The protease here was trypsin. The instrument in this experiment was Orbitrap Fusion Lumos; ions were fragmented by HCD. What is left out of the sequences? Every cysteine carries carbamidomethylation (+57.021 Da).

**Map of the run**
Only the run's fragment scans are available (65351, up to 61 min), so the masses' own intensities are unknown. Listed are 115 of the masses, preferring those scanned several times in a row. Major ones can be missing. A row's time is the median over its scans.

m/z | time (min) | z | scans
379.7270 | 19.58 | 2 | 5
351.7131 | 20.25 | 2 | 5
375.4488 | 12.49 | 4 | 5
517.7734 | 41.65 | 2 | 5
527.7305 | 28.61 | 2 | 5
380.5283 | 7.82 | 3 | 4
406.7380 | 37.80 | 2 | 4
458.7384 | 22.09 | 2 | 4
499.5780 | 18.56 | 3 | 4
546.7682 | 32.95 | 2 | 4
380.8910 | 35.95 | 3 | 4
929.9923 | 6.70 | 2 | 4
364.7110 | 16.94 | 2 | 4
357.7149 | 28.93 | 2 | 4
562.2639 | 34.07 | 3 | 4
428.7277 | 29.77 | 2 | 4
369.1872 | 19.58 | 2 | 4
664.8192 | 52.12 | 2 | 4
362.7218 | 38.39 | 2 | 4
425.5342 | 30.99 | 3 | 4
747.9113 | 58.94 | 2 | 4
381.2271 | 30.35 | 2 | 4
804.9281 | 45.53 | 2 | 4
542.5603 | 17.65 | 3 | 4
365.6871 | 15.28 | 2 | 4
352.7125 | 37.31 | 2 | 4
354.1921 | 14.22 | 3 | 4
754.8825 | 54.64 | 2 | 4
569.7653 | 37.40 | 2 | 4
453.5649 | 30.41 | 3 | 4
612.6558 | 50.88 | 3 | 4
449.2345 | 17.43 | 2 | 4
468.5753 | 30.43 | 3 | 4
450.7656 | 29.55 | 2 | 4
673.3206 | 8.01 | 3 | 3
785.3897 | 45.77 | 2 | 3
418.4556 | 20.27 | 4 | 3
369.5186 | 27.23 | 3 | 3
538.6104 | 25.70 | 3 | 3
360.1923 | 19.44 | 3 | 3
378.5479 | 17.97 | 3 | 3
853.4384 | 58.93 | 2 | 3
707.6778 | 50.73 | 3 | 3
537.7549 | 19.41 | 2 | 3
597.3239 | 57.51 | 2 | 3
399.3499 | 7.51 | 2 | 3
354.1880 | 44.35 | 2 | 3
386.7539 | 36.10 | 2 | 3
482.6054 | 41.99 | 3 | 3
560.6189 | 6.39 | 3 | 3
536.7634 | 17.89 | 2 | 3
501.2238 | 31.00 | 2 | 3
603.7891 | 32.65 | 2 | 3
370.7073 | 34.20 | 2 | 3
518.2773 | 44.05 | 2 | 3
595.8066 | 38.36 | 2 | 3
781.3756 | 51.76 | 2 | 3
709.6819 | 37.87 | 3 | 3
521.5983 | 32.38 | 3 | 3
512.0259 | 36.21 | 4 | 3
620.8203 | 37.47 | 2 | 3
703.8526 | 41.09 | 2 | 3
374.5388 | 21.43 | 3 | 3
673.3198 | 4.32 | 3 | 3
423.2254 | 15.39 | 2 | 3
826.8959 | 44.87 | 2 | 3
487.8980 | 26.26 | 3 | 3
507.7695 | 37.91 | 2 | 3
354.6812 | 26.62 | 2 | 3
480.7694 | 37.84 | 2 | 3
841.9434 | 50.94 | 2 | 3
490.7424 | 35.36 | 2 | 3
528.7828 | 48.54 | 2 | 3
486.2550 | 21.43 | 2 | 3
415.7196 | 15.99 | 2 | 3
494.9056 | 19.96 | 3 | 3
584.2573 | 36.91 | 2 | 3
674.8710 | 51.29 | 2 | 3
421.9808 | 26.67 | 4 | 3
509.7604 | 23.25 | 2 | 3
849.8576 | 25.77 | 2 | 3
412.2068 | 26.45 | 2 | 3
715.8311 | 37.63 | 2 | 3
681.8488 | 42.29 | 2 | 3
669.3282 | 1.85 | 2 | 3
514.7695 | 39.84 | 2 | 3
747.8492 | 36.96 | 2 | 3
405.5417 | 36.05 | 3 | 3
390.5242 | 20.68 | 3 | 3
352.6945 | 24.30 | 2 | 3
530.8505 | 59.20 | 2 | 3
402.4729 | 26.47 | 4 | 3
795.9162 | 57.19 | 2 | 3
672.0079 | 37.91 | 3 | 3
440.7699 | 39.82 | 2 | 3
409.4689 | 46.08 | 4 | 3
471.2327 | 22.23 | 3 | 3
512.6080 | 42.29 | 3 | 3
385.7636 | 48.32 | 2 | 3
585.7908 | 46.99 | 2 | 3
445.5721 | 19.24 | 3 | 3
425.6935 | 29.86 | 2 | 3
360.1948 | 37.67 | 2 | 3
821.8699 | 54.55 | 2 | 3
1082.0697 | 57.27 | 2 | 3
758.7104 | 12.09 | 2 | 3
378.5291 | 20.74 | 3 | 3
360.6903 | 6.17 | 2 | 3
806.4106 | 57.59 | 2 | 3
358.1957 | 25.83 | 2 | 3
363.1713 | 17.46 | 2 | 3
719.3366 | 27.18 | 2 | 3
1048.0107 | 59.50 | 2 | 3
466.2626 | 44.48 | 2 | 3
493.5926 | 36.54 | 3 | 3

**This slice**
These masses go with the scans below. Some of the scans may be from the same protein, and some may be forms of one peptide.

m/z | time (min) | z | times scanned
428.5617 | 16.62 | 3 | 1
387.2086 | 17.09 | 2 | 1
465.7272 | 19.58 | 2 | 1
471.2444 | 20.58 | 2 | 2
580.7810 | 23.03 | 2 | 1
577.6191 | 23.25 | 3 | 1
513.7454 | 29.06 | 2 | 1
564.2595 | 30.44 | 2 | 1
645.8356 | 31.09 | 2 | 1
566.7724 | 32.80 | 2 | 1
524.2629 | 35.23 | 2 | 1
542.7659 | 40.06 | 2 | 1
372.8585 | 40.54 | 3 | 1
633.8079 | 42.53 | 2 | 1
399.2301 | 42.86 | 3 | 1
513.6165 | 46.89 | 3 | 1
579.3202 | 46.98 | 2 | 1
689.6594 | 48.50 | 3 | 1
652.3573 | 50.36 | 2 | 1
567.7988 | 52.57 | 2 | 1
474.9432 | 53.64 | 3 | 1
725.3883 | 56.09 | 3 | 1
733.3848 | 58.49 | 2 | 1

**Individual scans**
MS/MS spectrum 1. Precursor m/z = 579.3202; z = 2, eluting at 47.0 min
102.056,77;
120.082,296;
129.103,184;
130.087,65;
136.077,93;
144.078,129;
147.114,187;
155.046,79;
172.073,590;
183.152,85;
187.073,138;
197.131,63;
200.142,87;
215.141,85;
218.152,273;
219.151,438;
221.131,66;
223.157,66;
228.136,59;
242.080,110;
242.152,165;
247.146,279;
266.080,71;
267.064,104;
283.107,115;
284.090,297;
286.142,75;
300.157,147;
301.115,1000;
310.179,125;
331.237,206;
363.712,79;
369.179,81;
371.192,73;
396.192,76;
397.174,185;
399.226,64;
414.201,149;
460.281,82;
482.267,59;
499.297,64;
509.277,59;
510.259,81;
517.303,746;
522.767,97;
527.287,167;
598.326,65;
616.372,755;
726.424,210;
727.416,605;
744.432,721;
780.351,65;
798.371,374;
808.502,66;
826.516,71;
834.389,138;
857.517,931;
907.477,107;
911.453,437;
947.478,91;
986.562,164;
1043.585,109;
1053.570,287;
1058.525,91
Fragment ions: y1 = 147.11; y2 = 218.15; y3 = 331.24; y4 = 460.28; y5 = 517.30; y6 = 616.37; y7 = 744.43; y8 = 857.52; y9 = 986.56; y10 = 1043.59; b2 = 172.07; b3 = 301.12; b4 = 414.20; y1-H2O = 129.10; y1-NH3 = 130.09; y2-H2O = 200.14; y5-H2O = 499.30; y7-H2O = 726.42; y7-H2O^2 = 363.71; b2-NH3 = 155.05; b3-H2O = 283.11; b3-NH3 = 284.09; b4-H2O = 396.19; b4-NH3 = 397.17; a2 = 144.08; int(GE) = 187.07; int(QV) = 228.14; int(IQ) = 242.15; int(VGE) = 286.14; int(GEI) = 300.16; int(VGEI) = 399.23; imm. E = 102.06
Best candidate: NGEIQVGEIAK (90%)

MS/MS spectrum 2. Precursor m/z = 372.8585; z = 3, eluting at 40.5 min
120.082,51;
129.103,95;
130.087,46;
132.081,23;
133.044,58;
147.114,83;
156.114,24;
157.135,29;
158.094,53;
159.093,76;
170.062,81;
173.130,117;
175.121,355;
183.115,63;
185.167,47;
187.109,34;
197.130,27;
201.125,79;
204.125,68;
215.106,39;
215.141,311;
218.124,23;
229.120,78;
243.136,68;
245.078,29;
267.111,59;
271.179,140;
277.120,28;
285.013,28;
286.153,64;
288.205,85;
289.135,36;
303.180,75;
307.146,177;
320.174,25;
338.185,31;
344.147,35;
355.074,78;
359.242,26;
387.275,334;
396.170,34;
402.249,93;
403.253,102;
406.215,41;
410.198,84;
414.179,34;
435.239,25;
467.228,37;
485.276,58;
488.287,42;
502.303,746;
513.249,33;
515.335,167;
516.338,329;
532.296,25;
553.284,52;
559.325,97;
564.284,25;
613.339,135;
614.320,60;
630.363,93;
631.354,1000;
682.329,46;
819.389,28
Fragment ions: y1 = 147.11; y2 = 307.15; y3 = 406.22; y4 = 553.28; y5 = 682.33; y6 = 819.39; y6^2 = 410.20; b4 = 435.24; b4^2 = 218.12; b5 = 564.28; y1-H2O = 129.10; y1-NH3 = 130.09; y2-H2O = 289.14; imm. F = 120.08; imm. C(cam) = 133.04
Best candidate: PSIHEFVCK (90%)

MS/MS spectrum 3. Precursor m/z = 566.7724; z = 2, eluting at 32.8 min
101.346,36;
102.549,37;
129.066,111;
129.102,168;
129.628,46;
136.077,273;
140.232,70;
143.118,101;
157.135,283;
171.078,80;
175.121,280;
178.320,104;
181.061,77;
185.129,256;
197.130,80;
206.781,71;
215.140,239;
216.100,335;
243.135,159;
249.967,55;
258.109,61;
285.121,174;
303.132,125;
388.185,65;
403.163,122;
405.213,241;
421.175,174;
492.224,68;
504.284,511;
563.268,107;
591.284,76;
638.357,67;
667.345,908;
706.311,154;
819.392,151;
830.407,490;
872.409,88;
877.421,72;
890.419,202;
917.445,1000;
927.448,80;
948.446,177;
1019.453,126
Fragment ions: y1 = 175.12; y3 = 405.21; y4 = 504.28; y5 = 667.35; y6 = 830.41; y7 = 917.45; b2 = 216.10; b3 = 303.13; y3-NH3 = 388.19; b3-H2O = 285.12; imm. Y = 136.08
Best candidate: TNSYYVTER (99%)

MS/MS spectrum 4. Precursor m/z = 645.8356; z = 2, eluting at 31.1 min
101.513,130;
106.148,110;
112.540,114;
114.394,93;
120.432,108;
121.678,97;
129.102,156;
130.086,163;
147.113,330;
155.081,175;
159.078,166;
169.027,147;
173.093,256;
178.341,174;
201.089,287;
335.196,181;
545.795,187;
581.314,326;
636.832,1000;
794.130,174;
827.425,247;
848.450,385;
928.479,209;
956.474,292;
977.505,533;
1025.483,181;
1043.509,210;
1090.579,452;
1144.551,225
Fragment ions: y1 = 147.11; y3 = 335.20; y7 = 848.45; y8 = 977.51; y9 = 1090.58; y9^2 = 545.80; y10^2 = 581.31; b2 = 201.09; b7 = 827.43; b8 = 956.47; b9 = 1043.51; b10 = 1144.55; y1-H2O = 129.10; y1-NH3 = 130.09; b9-H2O = 1025.48; a2 = 173.09; a8 = 928.48; precursor-H2O^2 = 636.83
Best candidate: EALELRDESTK (99%)

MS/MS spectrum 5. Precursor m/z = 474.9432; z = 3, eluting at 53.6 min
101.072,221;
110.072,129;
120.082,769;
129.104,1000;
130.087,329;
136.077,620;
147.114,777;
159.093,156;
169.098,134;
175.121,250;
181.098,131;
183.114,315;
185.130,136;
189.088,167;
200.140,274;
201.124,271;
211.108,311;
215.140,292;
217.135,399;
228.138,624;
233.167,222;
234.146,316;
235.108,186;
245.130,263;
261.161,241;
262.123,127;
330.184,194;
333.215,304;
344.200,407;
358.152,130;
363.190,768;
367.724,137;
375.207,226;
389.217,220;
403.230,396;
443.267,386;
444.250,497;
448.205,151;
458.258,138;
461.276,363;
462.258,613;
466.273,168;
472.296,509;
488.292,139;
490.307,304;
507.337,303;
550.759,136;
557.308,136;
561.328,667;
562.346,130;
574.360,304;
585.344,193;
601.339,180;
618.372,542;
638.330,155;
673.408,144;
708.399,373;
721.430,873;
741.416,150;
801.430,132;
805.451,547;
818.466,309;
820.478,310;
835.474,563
Fragment ions: y1 = 147.11; y3 = 363.19; y4 = 462.26; y5 = 561.33; y6 = 708.40; y7 = 805.45; y7^2 = 403.23; b4 = 490.31; b5 = 618.37; y1-H2O = 129.10; y1-NH3 = 130.09; y4-H2O = 444.25; y8-H2O^2 = 458.26; b4-H2O = 472.30; b5-NH3 = 601.34; int(PFV) = 344.20; int(PFVV) = 443.27; imm. Q = 101.07; imm. F = 120.08
Best candidate: KFLTQPFVVSEK (99%)

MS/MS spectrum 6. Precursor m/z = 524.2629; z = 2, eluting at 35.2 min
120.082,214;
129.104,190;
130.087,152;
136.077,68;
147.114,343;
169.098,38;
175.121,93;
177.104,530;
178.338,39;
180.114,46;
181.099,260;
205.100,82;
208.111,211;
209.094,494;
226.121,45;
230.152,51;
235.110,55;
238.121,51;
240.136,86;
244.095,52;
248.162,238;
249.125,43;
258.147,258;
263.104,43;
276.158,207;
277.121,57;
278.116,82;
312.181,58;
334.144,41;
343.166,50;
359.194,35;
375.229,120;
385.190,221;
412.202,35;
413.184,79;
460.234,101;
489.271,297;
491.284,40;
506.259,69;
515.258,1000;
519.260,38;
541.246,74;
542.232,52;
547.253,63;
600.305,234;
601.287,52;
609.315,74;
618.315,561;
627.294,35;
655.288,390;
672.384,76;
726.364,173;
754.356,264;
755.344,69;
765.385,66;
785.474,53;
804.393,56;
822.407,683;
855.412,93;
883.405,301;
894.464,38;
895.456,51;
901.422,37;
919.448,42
Fragment ions: y1 = 147.11; y2 = 276.16; y3 = 375.23; y4 = 489.27; y5 = 618.32; y6 = 765.39; y7 = 822.41; y8^2 = 460.23; b2 = 226.12; b8 = 901.42; y1-H2O = 129.10; y1-NH3 = 130.09; y2-H2O = 258.15; y5-H2O = 600.31; y5-NH3 = 601.29; y7-H2O = 804.39; b2-H2O = 208.11; b2-NH3 = 209.09; b4-H2O = 412.20; b4-NH3 = 413.18; b5-H2O = 541.25; b5-NH3 = 542.23; b6-H2O = 655.29; b7-H2O = 754.36; b7-NH3 = 755.34; b8-H2O = 883.41; precursor-H2O^2 = 515.26; int(GF-CO) = 177.10; int(GF) = 205.10; int(EN) = 244.10; int(FE-CO) = 249.13; int(FE) = 277.12; int(GFE) = 334.14; int(ENV) = 343.17; imm. F = 120.08
Best candidate: QPGFENVEK (99%)

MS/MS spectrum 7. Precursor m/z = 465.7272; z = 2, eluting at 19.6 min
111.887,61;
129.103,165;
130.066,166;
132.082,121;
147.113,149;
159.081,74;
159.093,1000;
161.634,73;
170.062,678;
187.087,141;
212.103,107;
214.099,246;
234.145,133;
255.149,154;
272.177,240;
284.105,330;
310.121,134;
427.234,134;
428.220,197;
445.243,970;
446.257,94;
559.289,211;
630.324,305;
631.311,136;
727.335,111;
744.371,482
Fragment ions: y1 = 147.11; y2 = 234.15; y4 = 445.24; y5 = 559.29; y6 = 630.32; y7 = 744.37; y1-H2O = 129.10; y4-H2O = 427.23; y4-NH3 = 428.22; y7-NH3 = 727.34; b2-NH3 = 284.11; int(NP) = 212.10; imm. W = 159.09
Best candidate: WNANPNSK (99%)

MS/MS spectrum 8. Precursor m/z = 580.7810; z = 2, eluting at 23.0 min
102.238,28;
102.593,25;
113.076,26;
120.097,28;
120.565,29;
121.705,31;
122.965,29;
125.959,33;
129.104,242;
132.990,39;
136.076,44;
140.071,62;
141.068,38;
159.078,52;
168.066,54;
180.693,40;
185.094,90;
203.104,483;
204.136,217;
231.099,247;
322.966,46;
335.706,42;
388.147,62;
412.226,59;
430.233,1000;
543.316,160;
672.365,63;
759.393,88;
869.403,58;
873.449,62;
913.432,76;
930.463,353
Fragment ions: y2 = 204.14; y4 = 430.23; y5 = 543.32; y6 = 672.37; y7 = 759.39; y8 = 873.45; y9 = 930.46; b2 = 231.10; y1-H2O = 129.10; y4-H2O = 412.23; y9-NH3 = 913.43; a2 = 203.10; int(EGNS) = 388.15
Best candidate: TEGNSEIPEGK (99%)

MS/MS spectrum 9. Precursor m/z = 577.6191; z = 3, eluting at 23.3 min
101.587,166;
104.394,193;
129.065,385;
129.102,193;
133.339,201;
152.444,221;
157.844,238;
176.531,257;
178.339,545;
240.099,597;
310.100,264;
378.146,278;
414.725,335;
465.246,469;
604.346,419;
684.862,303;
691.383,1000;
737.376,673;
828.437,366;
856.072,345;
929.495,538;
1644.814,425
Fragment ions: y6 = 604.35; y7 = 691.38; y8 = 828.44; y8^2 = 414.73; y9 = 929.50; y9^2 = 465.25; y14^2 = 737.38; y13-H2O^2 = 684.86; b2-H2O = 240.10
Best candidate: EQSNTEITHSGTATVR (90%)

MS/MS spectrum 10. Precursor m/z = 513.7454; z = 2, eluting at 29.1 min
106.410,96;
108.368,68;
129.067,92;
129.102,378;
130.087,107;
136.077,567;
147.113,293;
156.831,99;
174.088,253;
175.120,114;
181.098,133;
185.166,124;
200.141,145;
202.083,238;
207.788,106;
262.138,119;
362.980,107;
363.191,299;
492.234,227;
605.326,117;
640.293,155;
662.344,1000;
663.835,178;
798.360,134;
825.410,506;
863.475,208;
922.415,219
Fragment ions: y1 = 147.11; y2 = 262.14; y3 = 363.19; y4 = 492.23; y5 = 605.33; y6 = 662.34; y7 = 825.41; b2 = 202.08; y1-H2O = 129.10; y1-NH3 = 130.09; a2 = 174.09; imm. Y = 136.08
Best candidate: NSYGIETDK (99%)

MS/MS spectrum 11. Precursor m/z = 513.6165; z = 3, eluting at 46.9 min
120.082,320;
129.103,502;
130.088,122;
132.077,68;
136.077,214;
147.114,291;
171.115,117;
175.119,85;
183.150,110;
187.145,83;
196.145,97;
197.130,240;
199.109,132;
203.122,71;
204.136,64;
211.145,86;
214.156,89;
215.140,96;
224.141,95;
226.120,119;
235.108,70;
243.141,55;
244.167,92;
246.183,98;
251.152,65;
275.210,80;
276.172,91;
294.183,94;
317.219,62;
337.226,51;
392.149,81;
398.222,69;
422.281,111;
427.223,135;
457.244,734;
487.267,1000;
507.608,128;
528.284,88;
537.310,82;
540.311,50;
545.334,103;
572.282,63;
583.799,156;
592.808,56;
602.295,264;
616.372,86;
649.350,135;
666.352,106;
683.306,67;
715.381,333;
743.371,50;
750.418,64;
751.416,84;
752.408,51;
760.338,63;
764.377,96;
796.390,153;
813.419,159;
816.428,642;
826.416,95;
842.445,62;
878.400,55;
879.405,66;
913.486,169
Fragment ions: y1 = 147.11; y2 = 275.21; y3 = 422.28; y4 = 537.31; y5 = 666.35; y6 = 813.42; y8^2 = 528.28; y9^2 = 592.81; y10^2 = 649.35; y1-H2O = 129.10; y1-NH3 = 130.09; y6-NH3 = 796.39; y9-H2O^2 = 583.80; b2-H2O = 224.14; b3-H2O = 337.23; a2 = 214.16; precursor-H2O^3 = 507.61; int(FED) = 392.15; imm. F = 120.08
Best candidate: QLLENKFEDFKK (99%)

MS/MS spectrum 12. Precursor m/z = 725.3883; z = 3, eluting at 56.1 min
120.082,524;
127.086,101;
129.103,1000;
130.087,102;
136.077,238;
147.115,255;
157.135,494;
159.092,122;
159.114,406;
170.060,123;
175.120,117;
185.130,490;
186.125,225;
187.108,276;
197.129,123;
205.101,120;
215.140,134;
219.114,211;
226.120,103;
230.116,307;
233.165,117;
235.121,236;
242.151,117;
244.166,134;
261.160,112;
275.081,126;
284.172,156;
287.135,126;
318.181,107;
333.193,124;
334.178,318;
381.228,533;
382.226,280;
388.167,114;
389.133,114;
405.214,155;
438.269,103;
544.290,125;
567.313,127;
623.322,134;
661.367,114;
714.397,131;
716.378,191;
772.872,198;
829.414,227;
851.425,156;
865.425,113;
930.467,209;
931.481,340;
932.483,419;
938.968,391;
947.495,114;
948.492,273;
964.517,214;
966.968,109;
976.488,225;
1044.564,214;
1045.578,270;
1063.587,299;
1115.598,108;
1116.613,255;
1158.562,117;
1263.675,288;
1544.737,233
Fragment ions: y1 = 147.12; y3 = 438.27; y4 = 567.31; y6 = 829.41; y7 = 976.49; y12 = 1544.74; y12^2 = 772.87; y14^2 = 865.43; y15^2 = 938.97; b2 = 185.13; y1-H2O = 129.10; y1-NH3 = 130.09; y15-NH3^2 = 930.47; a2 = 157.14; int(IFG) = 318.18; int(FGK) = 333.19; imm. F = 120.08; imm. Y = 136.08
Best candidate: ALIFGKPQDEVFFDEYKK (90%)

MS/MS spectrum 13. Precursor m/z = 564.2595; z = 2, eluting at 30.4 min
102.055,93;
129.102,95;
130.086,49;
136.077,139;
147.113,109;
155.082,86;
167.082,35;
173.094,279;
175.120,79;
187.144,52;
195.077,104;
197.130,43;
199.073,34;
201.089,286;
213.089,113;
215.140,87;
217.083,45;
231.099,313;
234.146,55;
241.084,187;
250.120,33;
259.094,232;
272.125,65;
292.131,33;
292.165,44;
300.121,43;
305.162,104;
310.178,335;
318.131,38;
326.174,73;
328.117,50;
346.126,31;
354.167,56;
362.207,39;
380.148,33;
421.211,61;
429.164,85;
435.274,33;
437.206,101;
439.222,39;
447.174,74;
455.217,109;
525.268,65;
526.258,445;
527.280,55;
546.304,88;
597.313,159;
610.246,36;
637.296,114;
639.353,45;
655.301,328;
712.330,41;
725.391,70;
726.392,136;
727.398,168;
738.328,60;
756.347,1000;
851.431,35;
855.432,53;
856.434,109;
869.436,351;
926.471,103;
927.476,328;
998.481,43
Fragment ions: y1 = 147.11; y2 = 310.18; y3 = 439.22; y4 = 526.26; y5 = 655.30; y6 = 756.35; y7 = 869.44; y8 = 998.48; b2 = 259.09; y1-H2O = 129.10; y1-NH3 = 130.09; y3-H2O = 421.21; y5-H2O = 637.30; y6-H2O = 738.33; y7-H2O = 851.43; b2-H2O = 241.08; b3-H2O = 354.17; b4-H2O = 455.22; a1 = 102.06; a2 = 231.10; int(IT-CO) = 187.14; int(IT-H2O) = 197.13; int(ES-H2O) = 199.07; int(IT) = 215.14; int(ES) = 217.08; int(TES-H2O) = 300.12; int(TES) = 318.13; int(ESE-H2O) = 328.12; int(ESE) = 346.13; int(SEY) = 380.15; int(TESE) = 447.17; imm. Y = 136.08
Best candidate: EEITESEYK (90%)
Further peaks fit a co-eluting peptide: AEAESLYQSK, 2+, precursor 563.28. Ions: b2 = 201.09; y2 = 234.15; b3 = 272.13; y3 = 362.21; y4 = 525.27; y6 = 725.39

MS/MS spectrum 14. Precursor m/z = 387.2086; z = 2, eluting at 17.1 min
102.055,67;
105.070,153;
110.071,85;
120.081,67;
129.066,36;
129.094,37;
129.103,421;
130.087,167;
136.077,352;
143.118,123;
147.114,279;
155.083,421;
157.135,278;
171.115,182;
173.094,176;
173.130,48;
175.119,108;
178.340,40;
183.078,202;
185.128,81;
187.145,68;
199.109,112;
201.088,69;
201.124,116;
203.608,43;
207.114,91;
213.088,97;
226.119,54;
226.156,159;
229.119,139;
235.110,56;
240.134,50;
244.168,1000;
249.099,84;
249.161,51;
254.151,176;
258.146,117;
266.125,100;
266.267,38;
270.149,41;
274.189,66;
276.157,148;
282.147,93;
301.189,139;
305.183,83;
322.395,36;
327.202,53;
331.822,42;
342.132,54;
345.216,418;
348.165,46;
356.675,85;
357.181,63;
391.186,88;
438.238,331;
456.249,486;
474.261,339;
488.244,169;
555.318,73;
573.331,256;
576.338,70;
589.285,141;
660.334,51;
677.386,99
Fragment ions: y1 = 147.11; y2 = 244.17; y3 = 345.22; y4 = 474.26; y5 = 573.33; b2 = 201.09; y1-H2O = 129.10; y1-NH3 = 130.09; y2-H2O = 226.16; y3-H2O = 327.20; y4-H2O = 456.25; y4-NH3^2 = 229.12; y5-H2O = 555.32; b2-H2O = 183.08; b3-H2O = 282.15; a1 = 102.06; a2 = 173.09; int(AV-CO) = 143.12; int(AV) = 171.12; int(TP) = 199.11
Best candidate: EAVETPK (98%)

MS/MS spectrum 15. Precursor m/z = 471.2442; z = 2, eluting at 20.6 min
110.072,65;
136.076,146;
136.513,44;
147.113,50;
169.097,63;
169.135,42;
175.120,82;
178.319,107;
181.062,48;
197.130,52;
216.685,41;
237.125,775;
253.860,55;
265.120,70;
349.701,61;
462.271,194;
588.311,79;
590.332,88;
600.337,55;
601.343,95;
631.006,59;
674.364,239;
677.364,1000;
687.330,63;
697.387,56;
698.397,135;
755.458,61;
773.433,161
Fragment ions: y1 = 175.12; y4 = 462.27; y5 = 590.33; y6 = 677.36; b2 = 265.12; a2 = 237.13; imm. Y = 136.08
Best candidate: TYSQSISR (75%)

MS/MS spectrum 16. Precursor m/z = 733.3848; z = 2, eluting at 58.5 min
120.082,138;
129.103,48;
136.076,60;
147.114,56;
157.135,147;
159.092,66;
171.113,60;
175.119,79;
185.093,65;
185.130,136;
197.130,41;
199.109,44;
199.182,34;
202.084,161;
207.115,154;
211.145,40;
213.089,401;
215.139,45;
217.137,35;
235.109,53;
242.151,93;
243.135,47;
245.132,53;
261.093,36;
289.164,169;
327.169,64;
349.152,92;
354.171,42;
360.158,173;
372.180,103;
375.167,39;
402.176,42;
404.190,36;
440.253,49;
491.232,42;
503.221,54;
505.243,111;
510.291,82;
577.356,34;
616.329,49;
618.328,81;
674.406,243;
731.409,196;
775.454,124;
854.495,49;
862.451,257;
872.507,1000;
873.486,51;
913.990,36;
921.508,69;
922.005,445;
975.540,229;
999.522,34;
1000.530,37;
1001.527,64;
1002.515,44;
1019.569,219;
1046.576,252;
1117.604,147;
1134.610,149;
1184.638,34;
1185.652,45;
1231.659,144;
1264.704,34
Fragment ions: y1 = 175.12; y2 = 289.16; y3 = 404.19; y4 = 505.24; y5 = 618.33; y6 = 731.41; y7 = 862.45; y8 = 975.54; y9 = 1046.58; y10 = 1117.60; y11 = 1264.70; b2 = 202.08; b3 = 349.15; b5 = 491.23; b4-H2O = 402.18; imm. F = 120.08
Best candidate: SNFAALMLITDNR (99%)

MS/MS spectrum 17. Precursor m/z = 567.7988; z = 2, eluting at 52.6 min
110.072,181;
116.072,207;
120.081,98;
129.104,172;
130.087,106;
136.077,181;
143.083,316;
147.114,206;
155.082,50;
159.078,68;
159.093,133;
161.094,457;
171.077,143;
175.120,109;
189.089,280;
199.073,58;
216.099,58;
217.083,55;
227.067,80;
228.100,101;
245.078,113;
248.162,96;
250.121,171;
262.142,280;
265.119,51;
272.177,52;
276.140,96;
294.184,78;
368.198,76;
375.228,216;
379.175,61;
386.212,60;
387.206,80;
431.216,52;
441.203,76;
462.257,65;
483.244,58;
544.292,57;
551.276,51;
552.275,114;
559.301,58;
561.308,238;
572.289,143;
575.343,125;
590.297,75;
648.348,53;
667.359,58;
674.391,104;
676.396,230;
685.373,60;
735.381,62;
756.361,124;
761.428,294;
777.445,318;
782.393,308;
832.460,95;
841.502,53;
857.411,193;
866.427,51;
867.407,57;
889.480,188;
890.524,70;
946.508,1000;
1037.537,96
Fragment ions: y1 = 147.11; y2 = 262.14; y3 = 375.23; y4 = 561.31; y5 = 674.39; y6 = 761.43; y7 = 832.46; y8 = 889.48; y9 = 946.51; b2 = 189.09; y1-H2O = 129.10; y1-NH3 = 130.09; b2-H2O = 171.08; b3-H2O = 228.10; a2 = 161.09; int(TG) = 159.08; int(TGG) = 216.10; int(SLW) = 387.21; imm. W = 159.09
Best candidate: STGGASLWIDK (99%)

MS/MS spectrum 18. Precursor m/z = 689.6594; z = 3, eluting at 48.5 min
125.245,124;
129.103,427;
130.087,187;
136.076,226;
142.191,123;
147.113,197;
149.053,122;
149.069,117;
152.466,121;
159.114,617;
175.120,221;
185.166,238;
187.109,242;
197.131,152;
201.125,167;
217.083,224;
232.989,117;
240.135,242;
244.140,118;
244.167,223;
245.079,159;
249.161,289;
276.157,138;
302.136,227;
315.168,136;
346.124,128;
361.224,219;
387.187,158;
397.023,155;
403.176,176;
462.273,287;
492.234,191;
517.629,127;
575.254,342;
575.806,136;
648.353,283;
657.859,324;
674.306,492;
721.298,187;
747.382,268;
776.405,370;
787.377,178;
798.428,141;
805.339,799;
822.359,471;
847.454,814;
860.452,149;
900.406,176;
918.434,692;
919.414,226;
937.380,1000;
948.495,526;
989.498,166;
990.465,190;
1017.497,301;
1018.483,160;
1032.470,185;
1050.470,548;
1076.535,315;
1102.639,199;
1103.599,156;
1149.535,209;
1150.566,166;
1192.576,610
Fragment ions: y1 = 147.11; y2 = 276.16; y4 = 492.23; y6 = 721.30; y7 = 822.36; y8 = 937.38; y9 = 1050.47; y10 = 1149.54; b6 = 674.31; b7 = 805.34; b7^2 = 403.18; b8 = 918.43; b9 = 1017.50; y1-H2O = 129.10; y1-NH3 = 130.09; y3-H2O = 387.19; y9-H2O = 1032.47; b8-H2O = 900.41; a9 = 989.50; int(EKG) = 315.17
Best candidate: TEKGEEMIVIDTNDSEEK (99%)
Further peaks fit a co-eluting peptide: SVDETAQWTVSR, 2+, precursor 689.84. Ions: y1 = 175.12; b2 = 187.11; b3 = 302.14; y3 = 361.22; y4 = 462.27; y5 = 648.35; y6 = 776.41; y8 = 948.50; y10 = 1192.58

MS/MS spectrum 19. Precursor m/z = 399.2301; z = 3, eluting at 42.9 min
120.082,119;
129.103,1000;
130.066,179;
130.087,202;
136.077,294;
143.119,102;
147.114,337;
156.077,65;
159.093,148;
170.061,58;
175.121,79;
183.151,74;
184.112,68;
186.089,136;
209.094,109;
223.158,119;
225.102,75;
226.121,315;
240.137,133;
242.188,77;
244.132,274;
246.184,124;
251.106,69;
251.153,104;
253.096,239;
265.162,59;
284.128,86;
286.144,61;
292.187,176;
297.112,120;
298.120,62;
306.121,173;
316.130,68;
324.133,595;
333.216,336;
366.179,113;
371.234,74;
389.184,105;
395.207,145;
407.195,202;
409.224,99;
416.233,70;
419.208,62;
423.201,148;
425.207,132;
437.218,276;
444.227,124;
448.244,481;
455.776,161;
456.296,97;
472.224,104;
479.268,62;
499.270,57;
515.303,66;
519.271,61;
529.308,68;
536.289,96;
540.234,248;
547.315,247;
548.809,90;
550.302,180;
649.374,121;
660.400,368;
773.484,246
Fragment ions: y1 = 147.11; y2 = 246.18; y3 = 333.22; y4 = 448.24; y5 = 547.32; y6 = 660.40; y7 = 773.48; y8^2 = 455.78; y10^2 = 548.81; b3 = 286.14; b4 = 423.20; b5 = 536.29; b6 = 649.37; y1-H2O = 129.10; y1-NH3 = 130.09; y5-H2O = 529.31; a2 = 143.12; a4 = 395.21; int(ADH) = 324.13; int(DHI) = 366.18; int(ADHI) = 437.22; int(DHIL) = 479.27
Best candidate: VADHILVDSVK (99%)

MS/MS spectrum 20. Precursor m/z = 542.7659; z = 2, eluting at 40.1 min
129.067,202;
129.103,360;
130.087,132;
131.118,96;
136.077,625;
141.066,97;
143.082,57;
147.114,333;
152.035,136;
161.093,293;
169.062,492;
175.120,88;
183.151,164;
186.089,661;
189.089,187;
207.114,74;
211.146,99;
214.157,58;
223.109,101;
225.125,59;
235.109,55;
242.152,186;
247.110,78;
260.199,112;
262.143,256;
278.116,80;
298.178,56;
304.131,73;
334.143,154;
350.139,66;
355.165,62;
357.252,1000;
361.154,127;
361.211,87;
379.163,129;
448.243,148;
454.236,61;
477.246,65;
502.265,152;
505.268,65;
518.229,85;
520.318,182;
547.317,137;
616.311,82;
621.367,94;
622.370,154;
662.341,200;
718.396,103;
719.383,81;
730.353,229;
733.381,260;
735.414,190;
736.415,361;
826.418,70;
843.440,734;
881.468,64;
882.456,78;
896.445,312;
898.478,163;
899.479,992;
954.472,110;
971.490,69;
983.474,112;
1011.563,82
Fragment ions: y2 = 262.14; y3 = 361.21; y4 = 448.24; y5 = 547.32; y6 = 662.34; y7 = 733.38; y8 = 896.45; y9 = 983.47; b2 = 189.09; b3-H2O = 334.14; a2 = 161.09; int(YAD) = 350.14; imm. Y = 136.08
Best candidate: TSYADVSVKD (99%)

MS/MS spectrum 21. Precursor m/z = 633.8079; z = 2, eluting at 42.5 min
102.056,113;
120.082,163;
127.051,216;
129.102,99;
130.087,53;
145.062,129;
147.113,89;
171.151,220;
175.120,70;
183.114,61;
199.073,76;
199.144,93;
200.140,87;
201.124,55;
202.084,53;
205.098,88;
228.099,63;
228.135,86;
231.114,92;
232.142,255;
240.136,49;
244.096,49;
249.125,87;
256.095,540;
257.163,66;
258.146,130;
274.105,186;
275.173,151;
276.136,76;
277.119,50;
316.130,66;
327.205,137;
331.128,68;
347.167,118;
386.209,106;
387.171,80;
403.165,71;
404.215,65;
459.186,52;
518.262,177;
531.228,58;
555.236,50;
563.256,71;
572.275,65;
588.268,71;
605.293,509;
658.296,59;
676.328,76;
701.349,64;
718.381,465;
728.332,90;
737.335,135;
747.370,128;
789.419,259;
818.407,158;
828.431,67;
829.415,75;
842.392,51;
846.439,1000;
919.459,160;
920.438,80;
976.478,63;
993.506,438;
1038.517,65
Fragment ions: y1 = 147.11; y2 = 275.17; y3 = 404.22; y4 = 518.26; y5 = 605.29; y6 = 718.38; y7 = 789.42; y8 = 846.44; y9 = 993.51; b2 = 145.06; b3 = 274.11; y1-H2O = 129.10; y1-NH3 = 130.09; y2-H2O = 257.16; y2-NH3 = 258.15; y3-H2O = 386.21; y5-NH3 = 588.27; y6-NH3 = 701.35; y8-H2O = 828.43; y8-NH3 = 829.42; y9-NH3 = 976.48; b2-H2O = 127.05; b3-H2O = 256.10; b4-H2O = 403.17; b6-H2O = 531.23; int(LS-H2O) = 183.11; int(LS) = 201.12; int(SN) = 202.08; int(FG) = 205.10; int(NE) = 244.10; int(EF-CO) = 249.13; int(FGA) = 276.14; int(EF) = 277.12; int(SNE) = 331.13; int(SNEQ) = 459.19; imm. E = 102.06; imm. F = 120.08
Best candidate: GSEFGALSNEQK (99%)
Further peaks fit a co-eluting peptide: VVQVSAGDSHTAALTDDGR, 3+, precursor 633.65. Ions: y1 = 175.12; b2 = 199.14; y2 = 232.14; b3 = 327.21; y3 = 347.17; y6 = 676.33; y7 = 747.37; y8 = 818.41; y9 = 919.46

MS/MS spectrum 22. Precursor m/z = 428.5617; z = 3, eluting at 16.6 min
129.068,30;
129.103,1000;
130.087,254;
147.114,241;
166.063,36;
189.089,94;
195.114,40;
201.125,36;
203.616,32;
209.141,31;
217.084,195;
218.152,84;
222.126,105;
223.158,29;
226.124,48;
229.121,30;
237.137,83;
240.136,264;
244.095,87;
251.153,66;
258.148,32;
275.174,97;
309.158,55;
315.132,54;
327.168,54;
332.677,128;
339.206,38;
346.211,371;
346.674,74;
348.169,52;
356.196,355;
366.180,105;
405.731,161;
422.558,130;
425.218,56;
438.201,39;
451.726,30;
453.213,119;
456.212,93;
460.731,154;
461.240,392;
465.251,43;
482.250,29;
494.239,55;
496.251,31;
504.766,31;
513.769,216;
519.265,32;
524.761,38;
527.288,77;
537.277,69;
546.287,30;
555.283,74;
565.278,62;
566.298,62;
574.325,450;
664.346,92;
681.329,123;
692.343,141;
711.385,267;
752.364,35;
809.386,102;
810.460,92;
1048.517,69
Fragment ions: y1 = 147.11; y2 = 218.15; y3 = 275.17; y4 = 346.21; y5 = 461.24; y6 = 574.33; y7 = 711.39; y7^2 = 356.20; y8 = 810.46; y8^2 = 405.73; y10^2 = 513.77; b2 = 258.15; y1-H2O = 129.10; y1-NH3 = 130.09; y2-NH3 = 201.13; y10-H2O^2 = 504.77; b2-H2O = 240.14; b3-H2O = 327.17; b4-H2O = 456.21; b5-H2O = 555.28; b6-H2O = 692.34; b6-H2O^2 = 346.67; b8-H2O^2 = 460.73; b9-H2O^2 = 496.25; b10-H2O = 1048.52; b10-H2O^2 = 524.76; precursor-H2O^3 = 422.56; int(AG) = 129.07; int(SQ(deam)-CO) = 189.09; int(VH-CO) = 209.14; int(SQ(deam)) = 217.08; int(HL-CO) = 223.16; int(Q(deam)V) = 229.12; int(VH) = 237.14; int(DAG) = 244.10; int(HL) = 251.15; int(DAGA) = 315.13; int(Q(deam)VH) = 366.18; int(SQ(deam)VH) = 453.21; int(VHLD) = 465.25
Best candidate: EKSQ(deam)VHLDAGAK (99%)

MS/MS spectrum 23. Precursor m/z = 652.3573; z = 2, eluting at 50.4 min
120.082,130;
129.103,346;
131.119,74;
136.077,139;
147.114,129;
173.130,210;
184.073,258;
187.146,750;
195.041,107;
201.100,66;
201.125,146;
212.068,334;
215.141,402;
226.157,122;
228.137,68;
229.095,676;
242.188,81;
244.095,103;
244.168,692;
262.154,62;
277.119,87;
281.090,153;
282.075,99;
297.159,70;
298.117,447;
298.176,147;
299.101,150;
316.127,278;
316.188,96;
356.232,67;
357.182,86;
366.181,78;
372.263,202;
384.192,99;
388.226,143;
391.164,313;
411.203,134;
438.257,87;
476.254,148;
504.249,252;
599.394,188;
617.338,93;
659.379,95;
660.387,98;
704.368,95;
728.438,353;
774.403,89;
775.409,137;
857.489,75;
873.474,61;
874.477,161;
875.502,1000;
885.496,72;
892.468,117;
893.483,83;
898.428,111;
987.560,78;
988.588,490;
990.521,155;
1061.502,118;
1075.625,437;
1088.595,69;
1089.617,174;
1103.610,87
Fragment ions: y1 = 147.11; y2 = 244.17; y3 = 372.26; y5 = 599.39; y6 = 728.44; y7 = 875.50; y7^2 = 438.26; y8 = 988.59; y9 = 1075.63; b2 = 229.10; b3 = 316.13; y1-H2O = 129.10; y2-H2O = 226.16; y7-H2O = 857.49; b2-NH3 = 212.07; b3-H2O = 298.12; b3-NH3 = 299.10; b4-H2O = 411.20; a2 = 201.10; int(SL-CO) = 173.13; int(SL) = 201.13; int(NL) = 228.14; int(LK) = 242.19; int(EN) = 244.10; int(FE) = 277.12; int(NLK) = 356.23; int(ENL) = 357.18; int(FEN) = 391.16; int(LFEN) = 504.25; imm. F = 120.08
Best candidate: NNSLFENLKPK (99%)

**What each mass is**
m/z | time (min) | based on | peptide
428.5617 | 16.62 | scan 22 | EKSQ(deam)VHLDAGAK
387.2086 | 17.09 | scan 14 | EAVETPK
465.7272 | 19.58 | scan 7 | WNANPNSK
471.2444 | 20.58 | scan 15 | TYSQSISR (uncertain)
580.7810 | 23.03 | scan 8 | TEGNSEIPEGK
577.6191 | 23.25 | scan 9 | EQSNTEITHSGTATVR
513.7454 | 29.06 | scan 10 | NSYGIETDK
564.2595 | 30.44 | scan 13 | EEITESEYK
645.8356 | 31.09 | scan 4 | EALELRDESTK
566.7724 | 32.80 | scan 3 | TNSYYVTER
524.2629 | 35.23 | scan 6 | QPGFENVEK
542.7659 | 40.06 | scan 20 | TSYADVSVKD
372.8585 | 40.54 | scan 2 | PSIHEFVCK
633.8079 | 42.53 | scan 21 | GSEFGALSNEQK
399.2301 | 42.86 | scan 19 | VADHILVDSVK
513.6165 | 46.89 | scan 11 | QLLENKFEDFKK
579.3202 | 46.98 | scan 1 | NGEIQVGEIAK
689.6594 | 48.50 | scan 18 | TEKGEEMIVIDTNDSEEK
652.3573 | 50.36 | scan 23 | NNSLFENLKPK
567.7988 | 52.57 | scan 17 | STGGASLWIDK
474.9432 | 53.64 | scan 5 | KFLTQPFVVSEK
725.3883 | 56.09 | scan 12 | ALIFGKPQDEVFFDEYKK
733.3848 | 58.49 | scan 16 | SNFAALMLITDNR